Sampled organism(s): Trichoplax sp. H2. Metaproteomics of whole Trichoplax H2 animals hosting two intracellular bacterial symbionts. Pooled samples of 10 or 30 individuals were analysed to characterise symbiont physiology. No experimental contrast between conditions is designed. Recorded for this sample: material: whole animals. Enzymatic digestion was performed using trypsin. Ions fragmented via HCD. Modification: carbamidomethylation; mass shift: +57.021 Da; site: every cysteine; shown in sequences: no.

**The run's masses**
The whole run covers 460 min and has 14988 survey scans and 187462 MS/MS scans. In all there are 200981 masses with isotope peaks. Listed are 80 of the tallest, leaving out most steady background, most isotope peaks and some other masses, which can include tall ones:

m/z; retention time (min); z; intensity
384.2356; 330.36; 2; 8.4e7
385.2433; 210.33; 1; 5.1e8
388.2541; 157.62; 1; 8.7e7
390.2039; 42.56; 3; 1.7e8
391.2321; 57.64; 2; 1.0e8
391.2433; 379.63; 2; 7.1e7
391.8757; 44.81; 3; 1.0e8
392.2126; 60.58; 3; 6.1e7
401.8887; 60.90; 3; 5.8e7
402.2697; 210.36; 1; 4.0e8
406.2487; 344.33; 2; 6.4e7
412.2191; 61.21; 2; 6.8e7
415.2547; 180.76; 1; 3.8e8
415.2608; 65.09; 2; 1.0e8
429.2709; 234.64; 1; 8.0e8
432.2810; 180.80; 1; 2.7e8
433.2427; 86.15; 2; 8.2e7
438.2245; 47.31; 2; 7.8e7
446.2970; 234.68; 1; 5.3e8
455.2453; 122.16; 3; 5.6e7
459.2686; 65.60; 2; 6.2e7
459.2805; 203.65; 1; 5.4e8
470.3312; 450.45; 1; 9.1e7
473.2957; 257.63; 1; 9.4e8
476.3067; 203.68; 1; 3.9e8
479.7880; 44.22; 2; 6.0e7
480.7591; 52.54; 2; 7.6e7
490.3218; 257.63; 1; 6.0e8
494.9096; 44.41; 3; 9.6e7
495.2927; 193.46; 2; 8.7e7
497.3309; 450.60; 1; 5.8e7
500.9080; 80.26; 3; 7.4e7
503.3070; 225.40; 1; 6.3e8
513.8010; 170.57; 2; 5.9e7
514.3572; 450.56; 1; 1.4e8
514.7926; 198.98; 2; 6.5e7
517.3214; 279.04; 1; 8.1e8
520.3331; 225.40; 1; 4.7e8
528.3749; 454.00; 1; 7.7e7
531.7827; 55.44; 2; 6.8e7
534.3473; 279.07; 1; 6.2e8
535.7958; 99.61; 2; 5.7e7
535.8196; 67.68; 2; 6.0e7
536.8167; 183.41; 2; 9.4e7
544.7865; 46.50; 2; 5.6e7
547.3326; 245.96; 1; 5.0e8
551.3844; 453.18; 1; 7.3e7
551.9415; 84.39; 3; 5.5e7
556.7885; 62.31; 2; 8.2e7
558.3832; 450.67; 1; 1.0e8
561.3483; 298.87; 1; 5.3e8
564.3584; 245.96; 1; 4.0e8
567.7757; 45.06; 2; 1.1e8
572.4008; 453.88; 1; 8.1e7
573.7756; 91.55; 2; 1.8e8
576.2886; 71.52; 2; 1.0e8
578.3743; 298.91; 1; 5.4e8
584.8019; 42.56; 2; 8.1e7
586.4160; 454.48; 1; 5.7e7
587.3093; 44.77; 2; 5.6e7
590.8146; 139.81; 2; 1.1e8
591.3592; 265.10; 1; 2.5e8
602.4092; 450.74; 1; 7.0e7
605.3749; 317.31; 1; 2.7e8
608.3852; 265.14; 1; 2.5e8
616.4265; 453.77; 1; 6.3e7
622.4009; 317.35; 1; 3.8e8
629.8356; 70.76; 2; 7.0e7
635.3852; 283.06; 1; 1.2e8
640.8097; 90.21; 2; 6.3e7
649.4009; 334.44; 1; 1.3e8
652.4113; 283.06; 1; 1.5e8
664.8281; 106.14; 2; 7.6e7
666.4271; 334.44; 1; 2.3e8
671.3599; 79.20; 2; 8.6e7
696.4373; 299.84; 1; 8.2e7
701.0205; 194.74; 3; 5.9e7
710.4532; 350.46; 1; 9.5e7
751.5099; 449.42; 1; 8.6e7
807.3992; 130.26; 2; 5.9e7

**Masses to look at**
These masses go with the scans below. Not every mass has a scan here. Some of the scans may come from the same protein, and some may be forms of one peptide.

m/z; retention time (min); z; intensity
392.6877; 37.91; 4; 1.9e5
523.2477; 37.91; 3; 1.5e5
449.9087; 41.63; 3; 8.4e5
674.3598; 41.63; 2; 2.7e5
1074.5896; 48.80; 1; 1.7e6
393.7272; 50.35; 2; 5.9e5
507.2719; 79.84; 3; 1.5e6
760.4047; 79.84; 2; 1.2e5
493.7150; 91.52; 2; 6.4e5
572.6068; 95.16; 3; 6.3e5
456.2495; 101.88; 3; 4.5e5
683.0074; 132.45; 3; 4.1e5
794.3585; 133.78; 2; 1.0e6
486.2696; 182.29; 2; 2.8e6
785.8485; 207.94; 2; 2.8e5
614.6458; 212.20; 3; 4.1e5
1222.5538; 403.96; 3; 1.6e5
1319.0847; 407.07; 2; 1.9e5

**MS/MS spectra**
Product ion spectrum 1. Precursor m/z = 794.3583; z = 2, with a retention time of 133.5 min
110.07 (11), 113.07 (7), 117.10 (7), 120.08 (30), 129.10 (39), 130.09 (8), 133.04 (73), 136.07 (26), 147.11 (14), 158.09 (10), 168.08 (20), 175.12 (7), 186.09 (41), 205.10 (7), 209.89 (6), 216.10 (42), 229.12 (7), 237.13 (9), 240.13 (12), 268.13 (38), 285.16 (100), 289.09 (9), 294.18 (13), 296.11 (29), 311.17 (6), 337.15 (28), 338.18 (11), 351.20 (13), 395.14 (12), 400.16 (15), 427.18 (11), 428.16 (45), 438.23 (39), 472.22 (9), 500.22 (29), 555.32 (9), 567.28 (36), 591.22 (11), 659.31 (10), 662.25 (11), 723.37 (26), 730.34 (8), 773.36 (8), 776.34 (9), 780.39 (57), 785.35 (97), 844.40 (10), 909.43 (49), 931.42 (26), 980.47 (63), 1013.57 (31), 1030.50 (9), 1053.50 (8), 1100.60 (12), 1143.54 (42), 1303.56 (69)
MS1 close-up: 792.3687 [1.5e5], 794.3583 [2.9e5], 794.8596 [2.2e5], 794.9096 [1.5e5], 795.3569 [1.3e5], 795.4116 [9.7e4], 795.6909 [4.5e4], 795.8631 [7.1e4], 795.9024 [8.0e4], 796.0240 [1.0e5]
Identified fragments: y1 at 147.11 | y2 at 294.18 | y3 at 351.20 | y4 at 438.23 | y5 at 567.28 | y7 at 723.37 | y8 at 780.39 | y9 at 909.43 | y10 at 980.47 | y11 at 1143.54 | y12 at 1303.56 | b2 at 186.09 | b3 at 285.16 | y1-H2O at 129.10 | y1-NH3 at 130.09 | b2-H2O at 168.08 | b3-NH3 at 268.13 | b4-H2O at 427.18 | b4-NH3 at 428.16 | b5-NH3 at 591.22 | b6-NH3 at 662.25 | a2 at 158.09 | precursor-H2O^2+ at 785.35 | internal GF at 205.10 | internal VE at 229.12 | internal CYA at 395.14 | imm. F at 120.08 | imm. C(cam) at 133.04 | imm. Y at 136.07
Proposed sequence: QGVCYAEGGVESGFK 0.99

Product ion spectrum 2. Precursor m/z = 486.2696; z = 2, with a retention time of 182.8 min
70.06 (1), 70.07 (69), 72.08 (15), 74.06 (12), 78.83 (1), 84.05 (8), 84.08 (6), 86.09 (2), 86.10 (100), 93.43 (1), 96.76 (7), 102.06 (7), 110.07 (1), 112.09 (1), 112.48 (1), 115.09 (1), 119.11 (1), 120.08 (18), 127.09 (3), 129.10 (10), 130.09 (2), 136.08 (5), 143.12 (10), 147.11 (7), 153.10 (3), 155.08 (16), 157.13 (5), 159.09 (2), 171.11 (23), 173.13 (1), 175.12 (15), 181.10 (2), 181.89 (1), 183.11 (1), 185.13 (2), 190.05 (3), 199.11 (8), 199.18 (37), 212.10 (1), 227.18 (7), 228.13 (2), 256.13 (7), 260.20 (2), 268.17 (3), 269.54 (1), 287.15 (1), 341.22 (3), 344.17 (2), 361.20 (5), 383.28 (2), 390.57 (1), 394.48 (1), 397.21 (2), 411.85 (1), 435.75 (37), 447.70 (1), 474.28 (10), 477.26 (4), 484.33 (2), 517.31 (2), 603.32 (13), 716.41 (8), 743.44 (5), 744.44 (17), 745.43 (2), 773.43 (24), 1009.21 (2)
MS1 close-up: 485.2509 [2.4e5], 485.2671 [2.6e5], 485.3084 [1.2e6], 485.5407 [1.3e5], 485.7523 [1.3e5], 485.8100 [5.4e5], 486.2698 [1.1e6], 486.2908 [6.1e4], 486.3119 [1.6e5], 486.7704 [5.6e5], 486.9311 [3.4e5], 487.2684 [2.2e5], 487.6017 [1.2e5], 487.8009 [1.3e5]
Identified fragments: y1 at 175.12 | y2 at 361.20 | y3 at 474.28 | y4 at 603.32 | y5 at 716.41 | y6 at 773.43 | y7^2+ at 435.75 | b2 at 199.11 | b3 at 256.13 | y2-NH3 at 344.17 | b2-H2O at 181.10 | a1 at 74.06 | a2 at 171.11 | a3 at 228.13 | precursor-H2O^2+ at 477.26 | internal PG-CO at 127.09 | internal PG at 155.08 | internal PGL at 268.17 | internal PGLE at 397.21 | imm. P at 70.07 | imm. E-H2O at 84.05 | imm. L/I at 86.10 | imm. E at 102.06 | imm. R-NH3 at 112.09 | imm. W at 159.09
Proposed sequence: TPGLEIWR 0.99

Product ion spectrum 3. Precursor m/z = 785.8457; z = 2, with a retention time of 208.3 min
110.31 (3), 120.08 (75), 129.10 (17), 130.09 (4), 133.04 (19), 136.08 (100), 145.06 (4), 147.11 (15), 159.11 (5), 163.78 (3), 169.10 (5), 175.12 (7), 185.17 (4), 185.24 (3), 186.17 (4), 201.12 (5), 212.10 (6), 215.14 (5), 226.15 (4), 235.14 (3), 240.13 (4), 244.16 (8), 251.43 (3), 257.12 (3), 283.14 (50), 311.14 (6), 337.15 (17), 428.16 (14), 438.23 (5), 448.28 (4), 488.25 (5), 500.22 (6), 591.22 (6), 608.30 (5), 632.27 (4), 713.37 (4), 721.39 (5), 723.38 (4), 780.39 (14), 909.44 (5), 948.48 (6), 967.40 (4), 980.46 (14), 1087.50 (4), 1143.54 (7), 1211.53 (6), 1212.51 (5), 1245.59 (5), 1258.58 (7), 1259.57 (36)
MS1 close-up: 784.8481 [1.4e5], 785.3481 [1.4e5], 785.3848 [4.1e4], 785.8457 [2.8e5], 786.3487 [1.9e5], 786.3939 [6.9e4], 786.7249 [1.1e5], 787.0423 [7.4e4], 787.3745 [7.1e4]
Relative to scan 1, this peptide measures about 17.03 Da lighter. Shared peaks include that scan's y1, y4, y8, y9, y10 and y11.
Identified fragments: y1 at 147.11 | y4 at 438.23 | y8 at 780.39 | y9 at 909.44 | y10 at 980.46 | y11 at 1143.54 | b4 at 428.16 | b5 at 591.22 | y1-H2O at 129.10 | y1-NH3 at 130.09 | a3 at 240.13 | internal SG at 145.06 | imm. F at 120.08 | imm. C(cam) at 133.04 | imm. Y at 136.08
Proposed sequence: [-17.0265]-QGVCYAEGGVESGFK 0.99

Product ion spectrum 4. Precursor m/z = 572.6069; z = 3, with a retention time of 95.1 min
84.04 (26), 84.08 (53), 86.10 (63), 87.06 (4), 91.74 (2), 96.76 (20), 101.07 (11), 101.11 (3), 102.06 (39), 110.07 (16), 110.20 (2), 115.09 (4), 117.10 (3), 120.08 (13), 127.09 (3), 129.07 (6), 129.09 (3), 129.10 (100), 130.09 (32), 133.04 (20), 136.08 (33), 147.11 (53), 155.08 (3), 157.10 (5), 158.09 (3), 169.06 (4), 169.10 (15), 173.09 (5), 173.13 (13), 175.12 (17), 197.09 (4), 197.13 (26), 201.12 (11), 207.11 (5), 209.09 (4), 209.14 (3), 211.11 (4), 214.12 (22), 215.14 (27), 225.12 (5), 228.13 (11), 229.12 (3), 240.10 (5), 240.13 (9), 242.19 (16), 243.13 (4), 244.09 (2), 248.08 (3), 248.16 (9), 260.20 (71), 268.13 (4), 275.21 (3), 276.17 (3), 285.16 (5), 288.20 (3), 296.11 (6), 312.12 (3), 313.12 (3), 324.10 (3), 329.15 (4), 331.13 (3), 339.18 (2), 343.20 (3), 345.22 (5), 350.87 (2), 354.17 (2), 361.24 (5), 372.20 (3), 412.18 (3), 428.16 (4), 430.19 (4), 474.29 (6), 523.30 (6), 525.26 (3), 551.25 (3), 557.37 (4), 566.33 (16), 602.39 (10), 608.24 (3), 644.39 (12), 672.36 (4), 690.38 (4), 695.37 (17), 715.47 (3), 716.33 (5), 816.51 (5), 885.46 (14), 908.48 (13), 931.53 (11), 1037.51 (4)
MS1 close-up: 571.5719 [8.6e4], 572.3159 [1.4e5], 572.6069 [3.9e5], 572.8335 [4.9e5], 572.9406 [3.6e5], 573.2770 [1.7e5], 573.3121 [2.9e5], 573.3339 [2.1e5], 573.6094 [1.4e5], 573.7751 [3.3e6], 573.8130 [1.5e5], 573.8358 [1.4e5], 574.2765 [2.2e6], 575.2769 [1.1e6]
Relative to scan 1, the neutral mass is about 128.10 Da heavier. Recurring here: scan 1's b3 and y1. Shifted by that mass: that scan's y4 to 566.33 (y5 here), y5 to 695.37 (y6 here), y8 to 908.48 (y9 here), y9 to 1037.51 (y10 here).
Identified fragments: y1 at 147.11 | y2 at 275.21 | y5 at 566.33 | y6 at 695.37 | y9 at 908.48 | y10 at 1037.51 | y13^2+ at 716.33 | b3 at 285.16 | b5 at 608.24 | y1-H2O at 129.10 | y1-NH3 at 130.09 | y6-H2O^2+ at 339.18 | b2-NH3 at 169.06 | b3-NH3 at 268.13 | b4-NH3 at 428.16 | a1 at 101.07 | a2 at 158.09 | internal EGG at 244.09 | imm. E-H2O at 84.04 | imm. K-NH3 at 84.08 | imm. K at 101.11 | imm. E at 102.06 | imm. F at 120.08 | imm. C(cam) at 133.04 | imm. Y at 136.08
Proposed sequence: QGVCYAEGGVESGFKK 0.99
Probably mixed in: VNDTIKVDLK [z=2] - b2 at 214.12 | y2 at 260.20 | b3 at 329.15 | b4 at 430.19 | y4 at 474.29 | y5 at 602.39 | y6 at 715.47 | y7 at 816.51 | b8 at 885.46

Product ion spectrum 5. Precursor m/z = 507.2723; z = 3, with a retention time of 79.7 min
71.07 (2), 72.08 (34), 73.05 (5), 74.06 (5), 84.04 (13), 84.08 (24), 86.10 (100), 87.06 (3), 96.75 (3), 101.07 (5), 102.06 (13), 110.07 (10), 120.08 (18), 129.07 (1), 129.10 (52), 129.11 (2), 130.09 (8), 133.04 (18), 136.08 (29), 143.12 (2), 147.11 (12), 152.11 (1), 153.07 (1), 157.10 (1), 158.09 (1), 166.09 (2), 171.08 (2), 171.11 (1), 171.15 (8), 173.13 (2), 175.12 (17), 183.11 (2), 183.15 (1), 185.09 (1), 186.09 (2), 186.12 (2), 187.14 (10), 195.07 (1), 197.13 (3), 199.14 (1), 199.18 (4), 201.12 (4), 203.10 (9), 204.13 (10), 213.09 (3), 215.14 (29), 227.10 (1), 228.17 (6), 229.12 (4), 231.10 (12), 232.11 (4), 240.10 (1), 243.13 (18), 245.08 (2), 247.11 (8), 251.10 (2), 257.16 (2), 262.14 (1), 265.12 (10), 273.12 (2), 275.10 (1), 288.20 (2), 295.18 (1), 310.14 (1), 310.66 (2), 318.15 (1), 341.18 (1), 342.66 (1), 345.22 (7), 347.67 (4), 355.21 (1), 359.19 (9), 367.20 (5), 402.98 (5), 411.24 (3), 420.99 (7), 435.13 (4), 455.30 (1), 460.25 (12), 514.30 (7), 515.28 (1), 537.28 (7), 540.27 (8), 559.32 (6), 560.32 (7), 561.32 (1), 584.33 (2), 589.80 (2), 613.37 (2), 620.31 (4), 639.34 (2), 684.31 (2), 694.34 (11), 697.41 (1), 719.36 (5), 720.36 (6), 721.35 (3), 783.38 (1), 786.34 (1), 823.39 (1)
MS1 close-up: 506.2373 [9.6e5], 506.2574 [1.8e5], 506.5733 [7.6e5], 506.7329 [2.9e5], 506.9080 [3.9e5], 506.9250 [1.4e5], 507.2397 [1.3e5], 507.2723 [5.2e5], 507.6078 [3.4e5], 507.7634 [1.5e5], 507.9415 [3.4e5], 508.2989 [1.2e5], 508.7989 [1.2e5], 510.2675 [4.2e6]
Identified fragments: y1 at 147.11 | y1^2+ at 74.06 | y2 at 204.13 | y3 at 367.20 | y6 at 694.34 | y6^2+ at 347.67 | y7 at 823.39 | y9^2+ at 540.27 | y10^2+ at 589.80 | y11^2+ at 639.34 | b2 at 243.13 | y1-H2O at 129.10 | y1-NH3 at 130.09 | y2-H2O at 186.12 | a2 at 215.14 | internal VVKQ at 455.30 | imm. V at 72.08 | imm. E-H2O at 84.04 | imm. K-NH3 at 84.08 | imm. L/I at 86.10 | imm. Q at 101.07 | imm. E at 102.06 | imm. Y at 136.08
Proposed sequence: LEVVKQEPETYGK 0.99

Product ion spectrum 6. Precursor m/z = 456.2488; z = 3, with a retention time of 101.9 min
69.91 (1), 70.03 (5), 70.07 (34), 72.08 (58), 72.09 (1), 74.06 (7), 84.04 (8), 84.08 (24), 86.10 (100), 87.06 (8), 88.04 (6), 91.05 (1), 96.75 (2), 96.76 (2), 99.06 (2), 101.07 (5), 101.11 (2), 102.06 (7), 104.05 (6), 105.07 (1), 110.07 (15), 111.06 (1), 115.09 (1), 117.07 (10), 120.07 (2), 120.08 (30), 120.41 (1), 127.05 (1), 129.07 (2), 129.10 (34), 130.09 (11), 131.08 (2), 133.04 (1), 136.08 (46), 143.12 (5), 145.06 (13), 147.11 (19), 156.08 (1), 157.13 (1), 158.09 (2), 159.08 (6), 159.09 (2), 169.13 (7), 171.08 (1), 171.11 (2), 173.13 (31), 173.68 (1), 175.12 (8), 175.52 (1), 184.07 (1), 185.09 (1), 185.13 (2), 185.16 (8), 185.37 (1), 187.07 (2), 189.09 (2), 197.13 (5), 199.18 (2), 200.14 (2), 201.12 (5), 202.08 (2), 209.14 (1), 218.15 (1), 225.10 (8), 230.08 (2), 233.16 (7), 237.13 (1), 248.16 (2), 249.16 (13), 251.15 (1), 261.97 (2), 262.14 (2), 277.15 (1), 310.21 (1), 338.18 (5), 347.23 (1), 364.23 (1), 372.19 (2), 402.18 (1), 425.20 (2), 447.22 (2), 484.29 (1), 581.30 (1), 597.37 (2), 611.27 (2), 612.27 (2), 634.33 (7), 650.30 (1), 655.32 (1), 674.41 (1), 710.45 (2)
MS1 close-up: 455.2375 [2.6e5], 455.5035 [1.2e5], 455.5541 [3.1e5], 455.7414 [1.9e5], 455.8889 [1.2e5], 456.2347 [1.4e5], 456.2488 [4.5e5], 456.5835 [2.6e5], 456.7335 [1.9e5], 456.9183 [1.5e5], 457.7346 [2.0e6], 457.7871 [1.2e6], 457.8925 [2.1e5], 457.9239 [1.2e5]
Identified fragments: y1 at 147.11 | y1^2+ at 74.06 | y2 at 248.16 | y3 at 347.23 | y4 at 484.29 | y5 at 597.37 | y6 at 710.45 | b2 at 145.06 | y1-H2O at 129.10 | y1-NH3 at 130.09 | b2-H2O at 127.05 | a2 at 117.07 | internal PV-CO at 169.13 | internal VT-CO at 173.13 | internal NS-H2O at 184.07 | internal SP at 185.09 | internal PV at 197.13 | internal VT at 201.12 | internal NS at 202.08 | internal HV-CO at 209.14 | internal DN at 230.08 | internal HV at 237.13 | internal LH at 251.15 | internal PVI at 310.21 | imm. P at 70.07 | imm. V at 72.08 | imm. K-NH3 at 84.08 | imm. L/I at 86.10 | imm. N at 87.06 | imm. D at 88.04 | imm. K at 101.11 | imm. H at 110.07
Proposed sequence: SGDNSPVILHVTK 0.99
Probably mixed in: SHLPGYVADYDK [z=3] - b2 at 225.10 | y2 at 262.14 | b3 at 338.18 | y3 at 425.20 | y5 at 611.27 | b6 at 655.32

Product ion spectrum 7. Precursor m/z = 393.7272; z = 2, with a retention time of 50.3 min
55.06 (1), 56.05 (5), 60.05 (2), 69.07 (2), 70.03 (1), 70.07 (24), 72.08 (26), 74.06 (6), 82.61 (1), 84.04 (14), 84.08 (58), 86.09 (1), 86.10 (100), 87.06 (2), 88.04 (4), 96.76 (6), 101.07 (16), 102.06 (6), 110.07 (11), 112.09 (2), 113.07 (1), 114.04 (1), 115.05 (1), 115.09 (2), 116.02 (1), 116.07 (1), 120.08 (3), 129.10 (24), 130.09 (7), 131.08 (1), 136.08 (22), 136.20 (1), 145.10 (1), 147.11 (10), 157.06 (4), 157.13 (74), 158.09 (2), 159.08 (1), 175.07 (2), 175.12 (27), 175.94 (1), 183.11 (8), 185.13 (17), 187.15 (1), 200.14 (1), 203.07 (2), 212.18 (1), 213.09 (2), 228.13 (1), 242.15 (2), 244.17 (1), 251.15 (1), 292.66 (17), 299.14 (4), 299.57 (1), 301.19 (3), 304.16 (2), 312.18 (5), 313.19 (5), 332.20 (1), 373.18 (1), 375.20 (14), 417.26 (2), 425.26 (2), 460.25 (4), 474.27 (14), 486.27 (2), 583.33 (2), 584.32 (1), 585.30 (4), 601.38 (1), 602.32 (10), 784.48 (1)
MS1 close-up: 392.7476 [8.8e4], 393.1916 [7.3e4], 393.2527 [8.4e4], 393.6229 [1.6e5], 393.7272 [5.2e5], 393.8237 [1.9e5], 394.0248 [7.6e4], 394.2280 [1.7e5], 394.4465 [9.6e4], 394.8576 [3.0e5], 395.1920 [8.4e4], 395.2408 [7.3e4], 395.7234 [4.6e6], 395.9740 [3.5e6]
Identified fragments: y1 at 175.12 | y2 at 304.16 | y3 at 375.20 | y4 at 474.27 | b2 at 185.13 | b3 at 313.19 | y1-NH3 at 158.09 | y5-NH3 at 585.30 | y5-H2O^2+ at 292.66 | a2 at 157.13 | internal QV-CO at 200.14 | internal QV at 228.13 | internal IQ at 242.15 | imm. V at 72.08 | imm. E-H2O at 84.04 | imm. L/I at 86.10 | imm. Q at 101.07 | imm. E at 102.06 | imm. R-NH3 at 112.09
Proposed sequence: AIQVAER 0.95

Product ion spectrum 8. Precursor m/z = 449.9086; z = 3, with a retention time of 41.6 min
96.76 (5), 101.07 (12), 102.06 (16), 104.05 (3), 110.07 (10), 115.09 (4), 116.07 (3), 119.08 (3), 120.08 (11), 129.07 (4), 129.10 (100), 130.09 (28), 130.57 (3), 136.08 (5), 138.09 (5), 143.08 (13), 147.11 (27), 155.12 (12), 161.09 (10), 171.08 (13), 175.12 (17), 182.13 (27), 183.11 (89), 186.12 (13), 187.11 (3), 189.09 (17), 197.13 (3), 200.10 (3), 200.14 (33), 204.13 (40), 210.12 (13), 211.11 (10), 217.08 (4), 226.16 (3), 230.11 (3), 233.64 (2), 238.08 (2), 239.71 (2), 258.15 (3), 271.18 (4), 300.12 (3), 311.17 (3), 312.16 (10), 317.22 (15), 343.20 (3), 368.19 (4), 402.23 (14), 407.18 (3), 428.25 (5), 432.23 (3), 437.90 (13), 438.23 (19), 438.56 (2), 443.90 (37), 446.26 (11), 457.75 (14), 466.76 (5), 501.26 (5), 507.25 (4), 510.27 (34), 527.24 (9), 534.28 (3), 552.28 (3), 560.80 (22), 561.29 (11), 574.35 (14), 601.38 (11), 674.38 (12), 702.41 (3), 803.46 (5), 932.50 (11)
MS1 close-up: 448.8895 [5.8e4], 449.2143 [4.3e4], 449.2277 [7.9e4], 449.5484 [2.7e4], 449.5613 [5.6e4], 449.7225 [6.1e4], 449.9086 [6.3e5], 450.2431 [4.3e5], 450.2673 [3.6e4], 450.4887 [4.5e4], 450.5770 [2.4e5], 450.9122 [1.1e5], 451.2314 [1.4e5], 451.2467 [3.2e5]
Identified fragments: y1 at 147.11 | y2 at 204.13 | y3 at 317.22 | y4 at 446.26 | y5 at 574.35 | y6 at 702.41 | y7 at 803.46 | y7^2+ at 402.23 | y8 at 932.50 | y8^2+ at 466.76 | y9^2+ at 510.27 | y10^2+ at 560.80 | y1-H2O at 129.10 | y1-NH3 at 130.09 | y2-H2O at 186.12 | y2-NH3 at 187.11 | y4-H2O at 428.25 | y8-H2O^2+ at 457.75 | y9-H2O^2+ at 501.26 | y10-NH3^2+ at 552.28 | b2-H2O at 210.12 | b2-NH3 at 211.11 | b3-H2O at 311.17 | b3-NH3 at 312.16 | b5-H2O at 527.24 | b9-H2O^2+ at 507.25 | a1 at 101.07 | a2 at 200.14 | precursor-H2O^3+ at 443.90 | internal TS-CO at 161.09 | internal TS-H2O at 171.08 | internal TS at 189.09 | internal SE at 217.08 | internal TQ at 230.11 | internal KE at 258.15 | imm. E at 102.06
Proposed sequence: QVTSETQKEIGK 0.99

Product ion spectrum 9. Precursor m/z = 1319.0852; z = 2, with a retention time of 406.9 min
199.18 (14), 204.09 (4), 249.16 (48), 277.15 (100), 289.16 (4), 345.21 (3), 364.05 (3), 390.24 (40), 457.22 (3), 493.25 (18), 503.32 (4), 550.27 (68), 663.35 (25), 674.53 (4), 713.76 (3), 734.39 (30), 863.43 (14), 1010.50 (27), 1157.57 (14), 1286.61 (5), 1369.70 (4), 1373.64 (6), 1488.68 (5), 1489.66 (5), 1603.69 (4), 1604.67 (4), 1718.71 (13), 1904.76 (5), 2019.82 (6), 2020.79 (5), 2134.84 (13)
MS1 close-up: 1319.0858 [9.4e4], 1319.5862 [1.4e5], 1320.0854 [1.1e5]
Identified fragments: y2 at 289.16 | y4 at 493.25 | y5 at 550.27 | y6 at 663.35 | y7 at 734.39 | y8 at 863.43 | y9 at 1010.50 | y10 at 1157.57 | y11 at 1286.61 | y12 at 1373.64 | y13 at 1488.68 | y14 at 1603.69 | y15 at 1718.71 | y17 at 1904.76 | y18 at 2019.82 | y19 at 2134.84 | b2 at 277.15 | b3 at 390.24 | b4 at 503.32 | a2 at 249.16
Proposed sequence: IYIIDDGEDDDSEFFEALGGFNR 0.99

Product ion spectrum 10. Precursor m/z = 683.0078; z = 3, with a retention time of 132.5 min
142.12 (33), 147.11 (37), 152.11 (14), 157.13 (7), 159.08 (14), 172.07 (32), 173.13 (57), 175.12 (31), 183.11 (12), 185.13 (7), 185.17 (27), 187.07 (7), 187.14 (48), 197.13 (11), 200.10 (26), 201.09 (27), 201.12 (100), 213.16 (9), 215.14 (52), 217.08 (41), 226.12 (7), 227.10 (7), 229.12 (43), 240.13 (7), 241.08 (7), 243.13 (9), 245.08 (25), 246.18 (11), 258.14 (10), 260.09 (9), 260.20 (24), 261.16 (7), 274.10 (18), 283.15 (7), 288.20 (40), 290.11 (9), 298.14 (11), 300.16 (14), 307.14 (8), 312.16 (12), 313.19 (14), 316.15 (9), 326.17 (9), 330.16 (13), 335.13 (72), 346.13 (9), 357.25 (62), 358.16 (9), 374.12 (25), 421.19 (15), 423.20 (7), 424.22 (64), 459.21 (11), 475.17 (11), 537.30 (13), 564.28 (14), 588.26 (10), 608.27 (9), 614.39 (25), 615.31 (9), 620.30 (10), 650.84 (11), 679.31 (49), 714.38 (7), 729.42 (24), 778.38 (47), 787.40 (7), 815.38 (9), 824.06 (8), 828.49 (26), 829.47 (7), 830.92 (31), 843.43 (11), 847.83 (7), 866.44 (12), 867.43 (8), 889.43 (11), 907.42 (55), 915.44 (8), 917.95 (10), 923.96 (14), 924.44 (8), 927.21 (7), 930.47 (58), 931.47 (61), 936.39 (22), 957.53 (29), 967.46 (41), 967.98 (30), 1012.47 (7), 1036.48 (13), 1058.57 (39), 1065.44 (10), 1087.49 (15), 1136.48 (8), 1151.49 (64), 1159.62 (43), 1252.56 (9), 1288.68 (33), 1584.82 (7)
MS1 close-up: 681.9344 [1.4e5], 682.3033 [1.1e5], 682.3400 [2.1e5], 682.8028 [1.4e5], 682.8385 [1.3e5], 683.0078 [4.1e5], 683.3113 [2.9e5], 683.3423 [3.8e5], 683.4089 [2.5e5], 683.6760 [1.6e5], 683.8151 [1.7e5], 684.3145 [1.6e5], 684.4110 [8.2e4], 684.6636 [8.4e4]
Identified fragments: y1 at 147.11 | y2 at 260.20 | y3 at 357.25 | y5 at 614.39 | y6 at 729.42 | y7 at 828.49 | y8 at 957.53 | y9 at 1058.57 | y10 at 1159.62 | y11 at 1288.68 | y14^2+ at 787.40 | y15^2+ at 830.92 | y16^2+ at 866.44 | y17^2+ at 923.96 | y18^2+ at 967.46 | b2 at 201.12 | b3 at 316.15 | y17-NH3^2+ at 915.44 | b2-H2O at 183.11 | b3-H2O at 298.14 | a2 at 173.13 | internal SGD at 260.09 | internal SDA at 274.10 | internal TEV-H2O at 312.16 | internal TEV at 330.16 | internal DLE at 358.16 | internal DLET at 459.21
Proposed sequence: ISDASGDLETTEVDEKPLK 0.99

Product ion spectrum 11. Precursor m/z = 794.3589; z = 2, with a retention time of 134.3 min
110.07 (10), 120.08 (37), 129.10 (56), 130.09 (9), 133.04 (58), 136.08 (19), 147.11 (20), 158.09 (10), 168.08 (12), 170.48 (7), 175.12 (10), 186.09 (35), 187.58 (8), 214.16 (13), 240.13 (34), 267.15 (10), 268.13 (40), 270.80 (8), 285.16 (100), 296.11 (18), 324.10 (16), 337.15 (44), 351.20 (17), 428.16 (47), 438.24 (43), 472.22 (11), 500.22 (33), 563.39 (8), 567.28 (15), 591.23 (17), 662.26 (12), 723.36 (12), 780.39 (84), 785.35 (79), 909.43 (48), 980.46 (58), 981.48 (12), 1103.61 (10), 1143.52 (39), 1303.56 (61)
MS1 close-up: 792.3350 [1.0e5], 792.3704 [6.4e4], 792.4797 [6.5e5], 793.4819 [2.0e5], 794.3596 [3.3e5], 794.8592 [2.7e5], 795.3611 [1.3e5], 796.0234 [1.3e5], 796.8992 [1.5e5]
Same precursor as scan 1. Shared peaks include scan 1's y3, y4, y5, y8, y9, y10, y11 and y12.
Identified fragments: y1 at 147.11 | y3 at 351.20 | y4 at 438.24 | y5 at 567.28 | y8 at 780.39 | y9 at 909.43 | y10 at 980.46 | y11 at 1143.52 | y12 at 1303.56 | b2 at 186.09 | b3 at 285.16 | y1-H2O at 129.10 | y1-NH3 at 130.09 | b2-H2O at 168.08 | b3-H2O at 267.15 | b3-NH3 at 268.13 | b4-NH3 at 428.16 | b5-NH3 at 591.23 | b6-NH3 at 662.26 | a2 at 158.09 | precursor-H2O^2+ at 785.35 | internal CY-CO at 296.11 | internal CY at 324.10 | imm. F at 120.08 | imm. C(cam) at 133.04 | imm. Y at 136.08
Proposed sequence: QGVCYAEGGVESGFK 0.99

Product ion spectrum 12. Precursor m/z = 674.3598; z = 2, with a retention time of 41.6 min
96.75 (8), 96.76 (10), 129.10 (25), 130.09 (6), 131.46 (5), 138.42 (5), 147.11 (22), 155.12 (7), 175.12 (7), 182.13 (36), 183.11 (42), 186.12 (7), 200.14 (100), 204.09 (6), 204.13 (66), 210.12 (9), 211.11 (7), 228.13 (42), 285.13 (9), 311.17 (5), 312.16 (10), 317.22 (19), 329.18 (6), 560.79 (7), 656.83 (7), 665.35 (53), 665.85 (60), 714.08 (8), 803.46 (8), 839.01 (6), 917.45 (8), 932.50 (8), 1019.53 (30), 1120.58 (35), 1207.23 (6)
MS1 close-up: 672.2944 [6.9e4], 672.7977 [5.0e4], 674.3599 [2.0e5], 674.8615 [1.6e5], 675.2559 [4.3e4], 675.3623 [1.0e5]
Same neutral mass as scan 8, at another charge and at about the same time. Shared peaks include that scan's y1, y2, y3, y7, y8 and y10^2+.
Identified fragments: y1 at 147.11 | y2 at 204.13 | y3 at 317.22 | y7 at 803.46 | y8 at 932.50 | y9 at 1019.53 | y10 at 1120.58 | y10^2+ at 560.79 | b2 at 228.13 | b3 at 329.18 | y1-H2O at 129.10 | y1-NH3 at 130.09 | y2-H2O at 186.12 | b2-H2O at 210.12 | b2-NH3 at 211.11 | b3-H2O at 311.17 | b3-NH3 at 312.16 | a2 at 200.14 | precursor-H2O^2+ at 665.35 | precursor-NH3^2+ at 665.85
Proposed sequence: QVTSETQKEIGK 0.99

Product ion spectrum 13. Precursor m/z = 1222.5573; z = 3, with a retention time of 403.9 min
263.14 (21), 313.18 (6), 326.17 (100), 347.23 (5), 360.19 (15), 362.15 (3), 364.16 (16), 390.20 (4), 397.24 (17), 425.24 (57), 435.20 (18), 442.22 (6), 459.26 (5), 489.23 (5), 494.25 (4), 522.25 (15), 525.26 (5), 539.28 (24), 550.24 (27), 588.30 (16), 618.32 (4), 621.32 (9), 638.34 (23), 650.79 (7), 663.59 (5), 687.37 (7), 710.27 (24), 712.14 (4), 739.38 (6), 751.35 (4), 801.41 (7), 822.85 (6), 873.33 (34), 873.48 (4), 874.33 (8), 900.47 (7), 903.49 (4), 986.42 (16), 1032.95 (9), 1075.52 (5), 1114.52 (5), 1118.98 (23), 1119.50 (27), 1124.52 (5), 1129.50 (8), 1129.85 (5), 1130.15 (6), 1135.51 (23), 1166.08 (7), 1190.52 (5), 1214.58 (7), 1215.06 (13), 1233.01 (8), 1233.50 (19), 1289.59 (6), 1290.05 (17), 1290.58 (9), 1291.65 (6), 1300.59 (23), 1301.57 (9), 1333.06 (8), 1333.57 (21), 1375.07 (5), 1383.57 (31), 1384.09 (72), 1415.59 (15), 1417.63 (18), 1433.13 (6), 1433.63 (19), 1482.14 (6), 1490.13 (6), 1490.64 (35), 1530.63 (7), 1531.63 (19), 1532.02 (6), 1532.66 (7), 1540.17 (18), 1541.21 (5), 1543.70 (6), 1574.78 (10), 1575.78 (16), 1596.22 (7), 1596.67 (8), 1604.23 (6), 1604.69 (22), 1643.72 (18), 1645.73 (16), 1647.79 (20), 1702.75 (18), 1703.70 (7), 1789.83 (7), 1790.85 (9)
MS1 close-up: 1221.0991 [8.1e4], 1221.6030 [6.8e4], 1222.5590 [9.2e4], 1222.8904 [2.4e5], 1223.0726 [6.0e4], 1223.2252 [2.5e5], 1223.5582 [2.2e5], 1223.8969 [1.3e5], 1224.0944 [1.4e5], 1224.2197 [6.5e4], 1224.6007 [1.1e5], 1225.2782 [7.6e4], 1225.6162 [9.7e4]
Identified fragments: y3 at 364.16 | y4 at 550.24 | y5 at 710.27 | y6 at 873.33 | y7 at 986.42 | y8 at 1114.52 | y10 at 1300.59 | y10^2+ at 650.79 | y11 at 1415.59 | y12 at 1530.63 | y13 at 1643.72 | y20^2+ at 1233.01 | y22^2+ at 1333.06 | y23^2+ at 1383.57 | y24^2+ at 1433.13 | y25^2+ at 1490.13 | y27^2+ at 1604.23 | b2 at 263.14 | b3 at 360.19 | b4 at 459.26 | b5 at 588.30 | b6 at 687.37 | b7 at 801.41 | b8 at 900.47 | y23-NH3^2+ at 1375.07 | internal VNV at 313.18 | internal PVE at 326.17 | internal PVEV at 425.24 | internal YPVE at 489.23 | internal PVEVN at 539.28 | internal PVEVNV at 638.34 | y20^2+ 13C at 1233.50 | y22^2+ 13C at 1333.57 | y24^2+ 13C at 1433.63
Proposed sequence: VYPVEVNVTSLNDGDCFILDDGEKIYCWCGK 0.99

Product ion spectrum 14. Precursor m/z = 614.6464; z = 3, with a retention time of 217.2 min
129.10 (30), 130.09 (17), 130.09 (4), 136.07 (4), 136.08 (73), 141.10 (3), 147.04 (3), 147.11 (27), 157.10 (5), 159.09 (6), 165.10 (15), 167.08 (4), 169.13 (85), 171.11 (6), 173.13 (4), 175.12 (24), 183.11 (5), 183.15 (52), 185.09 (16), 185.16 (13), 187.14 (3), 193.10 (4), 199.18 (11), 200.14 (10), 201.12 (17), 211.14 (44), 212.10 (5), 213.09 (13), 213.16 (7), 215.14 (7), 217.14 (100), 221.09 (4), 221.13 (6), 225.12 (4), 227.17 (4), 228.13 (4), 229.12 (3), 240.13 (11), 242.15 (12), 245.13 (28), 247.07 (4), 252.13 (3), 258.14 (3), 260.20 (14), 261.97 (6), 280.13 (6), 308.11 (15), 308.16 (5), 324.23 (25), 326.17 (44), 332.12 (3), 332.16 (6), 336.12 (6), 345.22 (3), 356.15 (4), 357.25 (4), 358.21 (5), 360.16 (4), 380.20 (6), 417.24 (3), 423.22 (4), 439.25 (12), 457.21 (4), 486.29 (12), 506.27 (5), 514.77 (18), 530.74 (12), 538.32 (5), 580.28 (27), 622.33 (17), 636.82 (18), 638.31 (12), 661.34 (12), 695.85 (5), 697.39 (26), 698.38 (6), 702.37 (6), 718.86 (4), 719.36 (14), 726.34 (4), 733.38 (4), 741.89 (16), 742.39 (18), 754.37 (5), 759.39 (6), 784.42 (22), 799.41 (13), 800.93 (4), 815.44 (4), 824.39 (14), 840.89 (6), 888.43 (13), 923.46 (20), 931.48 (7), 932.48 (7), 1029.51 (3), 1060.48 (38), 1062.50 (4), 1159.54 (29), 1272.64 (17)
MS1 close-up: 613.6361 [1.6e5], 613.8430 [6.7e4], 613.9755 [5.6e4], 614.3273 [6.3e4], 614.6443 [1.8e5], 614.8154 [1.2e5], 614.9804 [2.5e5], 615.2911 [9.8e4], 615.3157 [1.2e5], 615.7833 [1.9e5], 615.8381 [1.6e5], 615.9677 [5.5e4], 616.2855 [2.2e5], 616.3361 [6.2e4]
Identified fragments: none made
Proposed sequence: unidentified

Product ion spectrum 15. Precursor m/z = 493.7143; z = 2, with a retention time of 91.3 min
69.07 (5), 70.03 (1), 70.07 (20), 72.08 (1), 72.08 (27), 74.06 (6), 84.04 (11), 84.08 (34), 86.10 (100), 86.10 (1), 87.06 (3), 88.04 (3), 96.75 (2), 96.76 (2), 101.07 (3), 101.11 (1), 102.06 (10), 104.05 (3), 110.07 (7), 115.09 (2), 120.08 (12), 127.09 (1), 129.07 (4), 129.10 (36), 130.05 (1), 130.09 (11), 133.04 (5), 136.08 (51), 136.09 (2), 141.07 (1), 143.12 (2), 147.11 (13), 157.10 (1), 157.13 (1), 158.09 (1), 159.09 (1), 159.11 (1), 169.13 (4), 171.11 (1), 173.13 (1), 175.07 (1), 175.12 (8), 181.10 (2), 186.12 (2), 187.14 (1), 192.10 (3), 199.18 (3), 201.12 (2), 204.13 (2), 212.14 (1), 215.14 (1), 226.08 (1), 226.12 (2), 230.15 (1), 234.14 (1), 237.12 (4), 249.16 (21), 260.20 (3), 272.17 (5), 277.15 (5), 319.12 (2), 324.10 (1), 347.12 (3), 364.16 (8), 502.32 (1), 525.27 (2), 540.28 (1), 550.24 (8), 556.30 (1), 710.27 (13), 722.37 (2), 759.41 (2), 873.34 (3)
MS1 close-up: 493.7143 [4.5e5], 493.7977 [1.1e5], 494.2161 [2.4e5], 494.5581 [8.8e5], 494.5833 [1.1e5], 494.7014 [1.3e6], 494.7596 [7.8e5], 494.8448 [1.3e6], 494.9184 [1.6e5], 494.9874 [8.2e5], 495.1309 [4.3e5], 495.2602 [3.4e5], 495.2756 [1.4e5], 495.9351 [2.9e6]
Relative to scan 13, this peptide measures about 2679.24 Da lighter. Shared peaks include that scan's y3, y4, y5 and y6.
Identified fragments: y1 at 147.11 | y2 at 204.13 | y3 at 364.16 | y4 at 550.24 | y5 at 710.27 | y6 at 873.34 | b2 at 277.15 | y1-H2O at 129.10 | y1-NH3 at 130.09 | y2-H2O at 186.12 | a2 at 249.16 | internal CW-CO at 319.12 | internal YC at 324.10 | internal CW at 347.12 | imm. K-NH3 at 84.08 | imm. L/I at 86.10 | imm. K at 101.11 | imm. C(cam) at 133.04 | imm. Y at 136.08 | imm. W at 159.09
Proposed sequence: IYCWCGK 0.99

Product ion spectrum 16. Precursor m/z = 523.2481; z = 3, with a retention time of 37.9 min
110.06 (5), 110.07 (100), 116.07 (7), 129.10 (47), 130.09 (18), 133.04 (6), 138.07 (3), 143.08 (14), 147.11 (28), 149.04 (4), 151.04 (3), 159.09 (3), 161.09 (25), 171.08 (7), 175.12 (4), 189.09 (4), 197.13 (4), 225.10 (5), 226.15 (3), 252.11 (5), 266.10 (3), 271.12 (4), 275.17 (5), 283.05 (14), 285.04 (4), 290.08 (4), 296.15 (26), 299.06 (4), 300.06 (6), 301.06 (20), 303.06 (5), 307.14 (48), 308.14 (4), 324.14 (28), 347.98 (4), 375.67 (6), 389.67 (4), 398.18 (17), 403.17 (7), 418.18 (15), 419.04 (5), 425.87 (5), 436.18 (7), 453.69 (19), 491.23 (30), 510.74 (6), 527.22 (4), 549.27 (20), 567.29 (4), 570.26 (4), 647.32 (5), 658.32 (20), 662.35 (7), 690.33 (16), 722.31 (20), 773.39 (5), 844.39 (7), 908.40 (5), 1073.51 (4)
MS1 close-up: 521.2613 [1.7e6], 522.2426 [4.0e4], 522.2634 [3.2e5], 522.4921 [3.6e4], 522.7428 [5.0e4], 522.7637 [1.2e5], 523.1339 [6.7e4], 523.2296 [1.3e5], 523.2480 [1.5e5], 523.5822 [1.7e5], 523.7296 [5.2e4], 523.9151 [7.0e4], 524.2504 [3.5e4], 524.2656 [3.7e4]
Identified fragments: y1 at 147.11 | y2 at 307.14 | y3 at 436.18 | y4 at 549.27 | y5 at 662.35 | y11^2+ at 690.33 | b2 at 189.09 | b5 at 527.22 | b7^2+ at 389.67 | b8^2+ at 453.69 | y1-H2O at 129.10 | y1-NH3 at 130.09 | y3-H2O at 418.18 | y6-NH3 at 773.39 | b2-H2O at 171.08 | a2 at 161.09 | internal SH at 225.10 | internal HN at 252.11 | internal EC at 290.08 | internal IEC at 403.17 | imm. H at 110.07 | imm. C(cam) at 133.04
Proposed sequence: TSSHNNHQIIECK 0.99

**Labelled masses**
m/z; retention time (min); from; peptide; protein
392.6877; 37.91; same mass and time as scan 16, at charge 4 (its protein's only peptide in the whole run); TSSHNNHQIIECK; Enolase (B3S3I5) (rests on one peptide)
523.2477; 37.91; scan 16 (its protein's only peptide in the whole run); TSSHNNHQIIECK; Enolase (B3S3I5) (rests on one peptide)
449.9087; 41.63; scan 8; QVTSETQKEIGK; 5'-nucleotidase (B3RX71)
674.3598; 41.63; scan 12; QVTSETQKEIGK; 5'-nucleotidase (B3RX71)
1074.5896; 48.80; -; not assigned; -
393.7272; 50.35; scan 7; AIQVAER; HP domain-containing protein (B3S5C5)
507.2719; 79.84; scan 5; LEVVKQEPETYGK; HP domain-containing protein (B3S5C5)
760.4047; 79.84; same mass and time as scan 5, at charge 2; LEVVKQEPETYGK; HP domain-containing protein (B3S5C5)
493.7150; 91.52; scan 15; IYCWCGK; HP domain-containing protein (B3S5C5)
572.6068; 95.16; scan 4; QGVCYAEGGVESGFKK; HP domain-containing protein (B3S5C5)
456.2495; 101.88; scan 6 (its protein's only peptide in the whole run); SGDNSPVILHVTK; Elongation factor-like 1 (B3S7Y8) (rests on one peptide)
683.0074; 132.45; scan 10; ISDASGDLETTEVDEKPLK; HP domain-containing protein (B3S5C5)
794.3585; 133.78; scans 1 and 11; QGVCYAEGGVESGFK; HP domain-containing protein (B3S5C5)
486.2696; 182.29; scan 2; TPGLEIWR; HP domain-containing protein (B3S5C5)
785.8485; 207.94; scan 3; [-17.0265]-QGVCYAEGGVESGFK; HP domain-containing protein (B3S5C5)
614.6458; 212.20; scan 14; not assigned; -
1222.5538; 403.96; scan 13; VYPVEVNVTSLNDGDCFILDDGEKIYCWCGK; HP domain-containing protein (B3S5C5)
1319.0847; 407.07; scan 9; IYIIDDGEDDDSEFFEALGGFNR; HP domain-containing protein (B3S5C5)

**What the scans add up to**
- Scans 1, 2, 3, 4, 5, 7, 9, 10, 11, 13 and 15: 9 peptides of HP domain-containing protein (TRIADDRAFT_29352, B3S5C5, Trichoplax adhaerens). These scans cover residues 12-19, 23-35, 109-124, 145-175, 203-225, 253-271 and 522-528 of its 814 residues.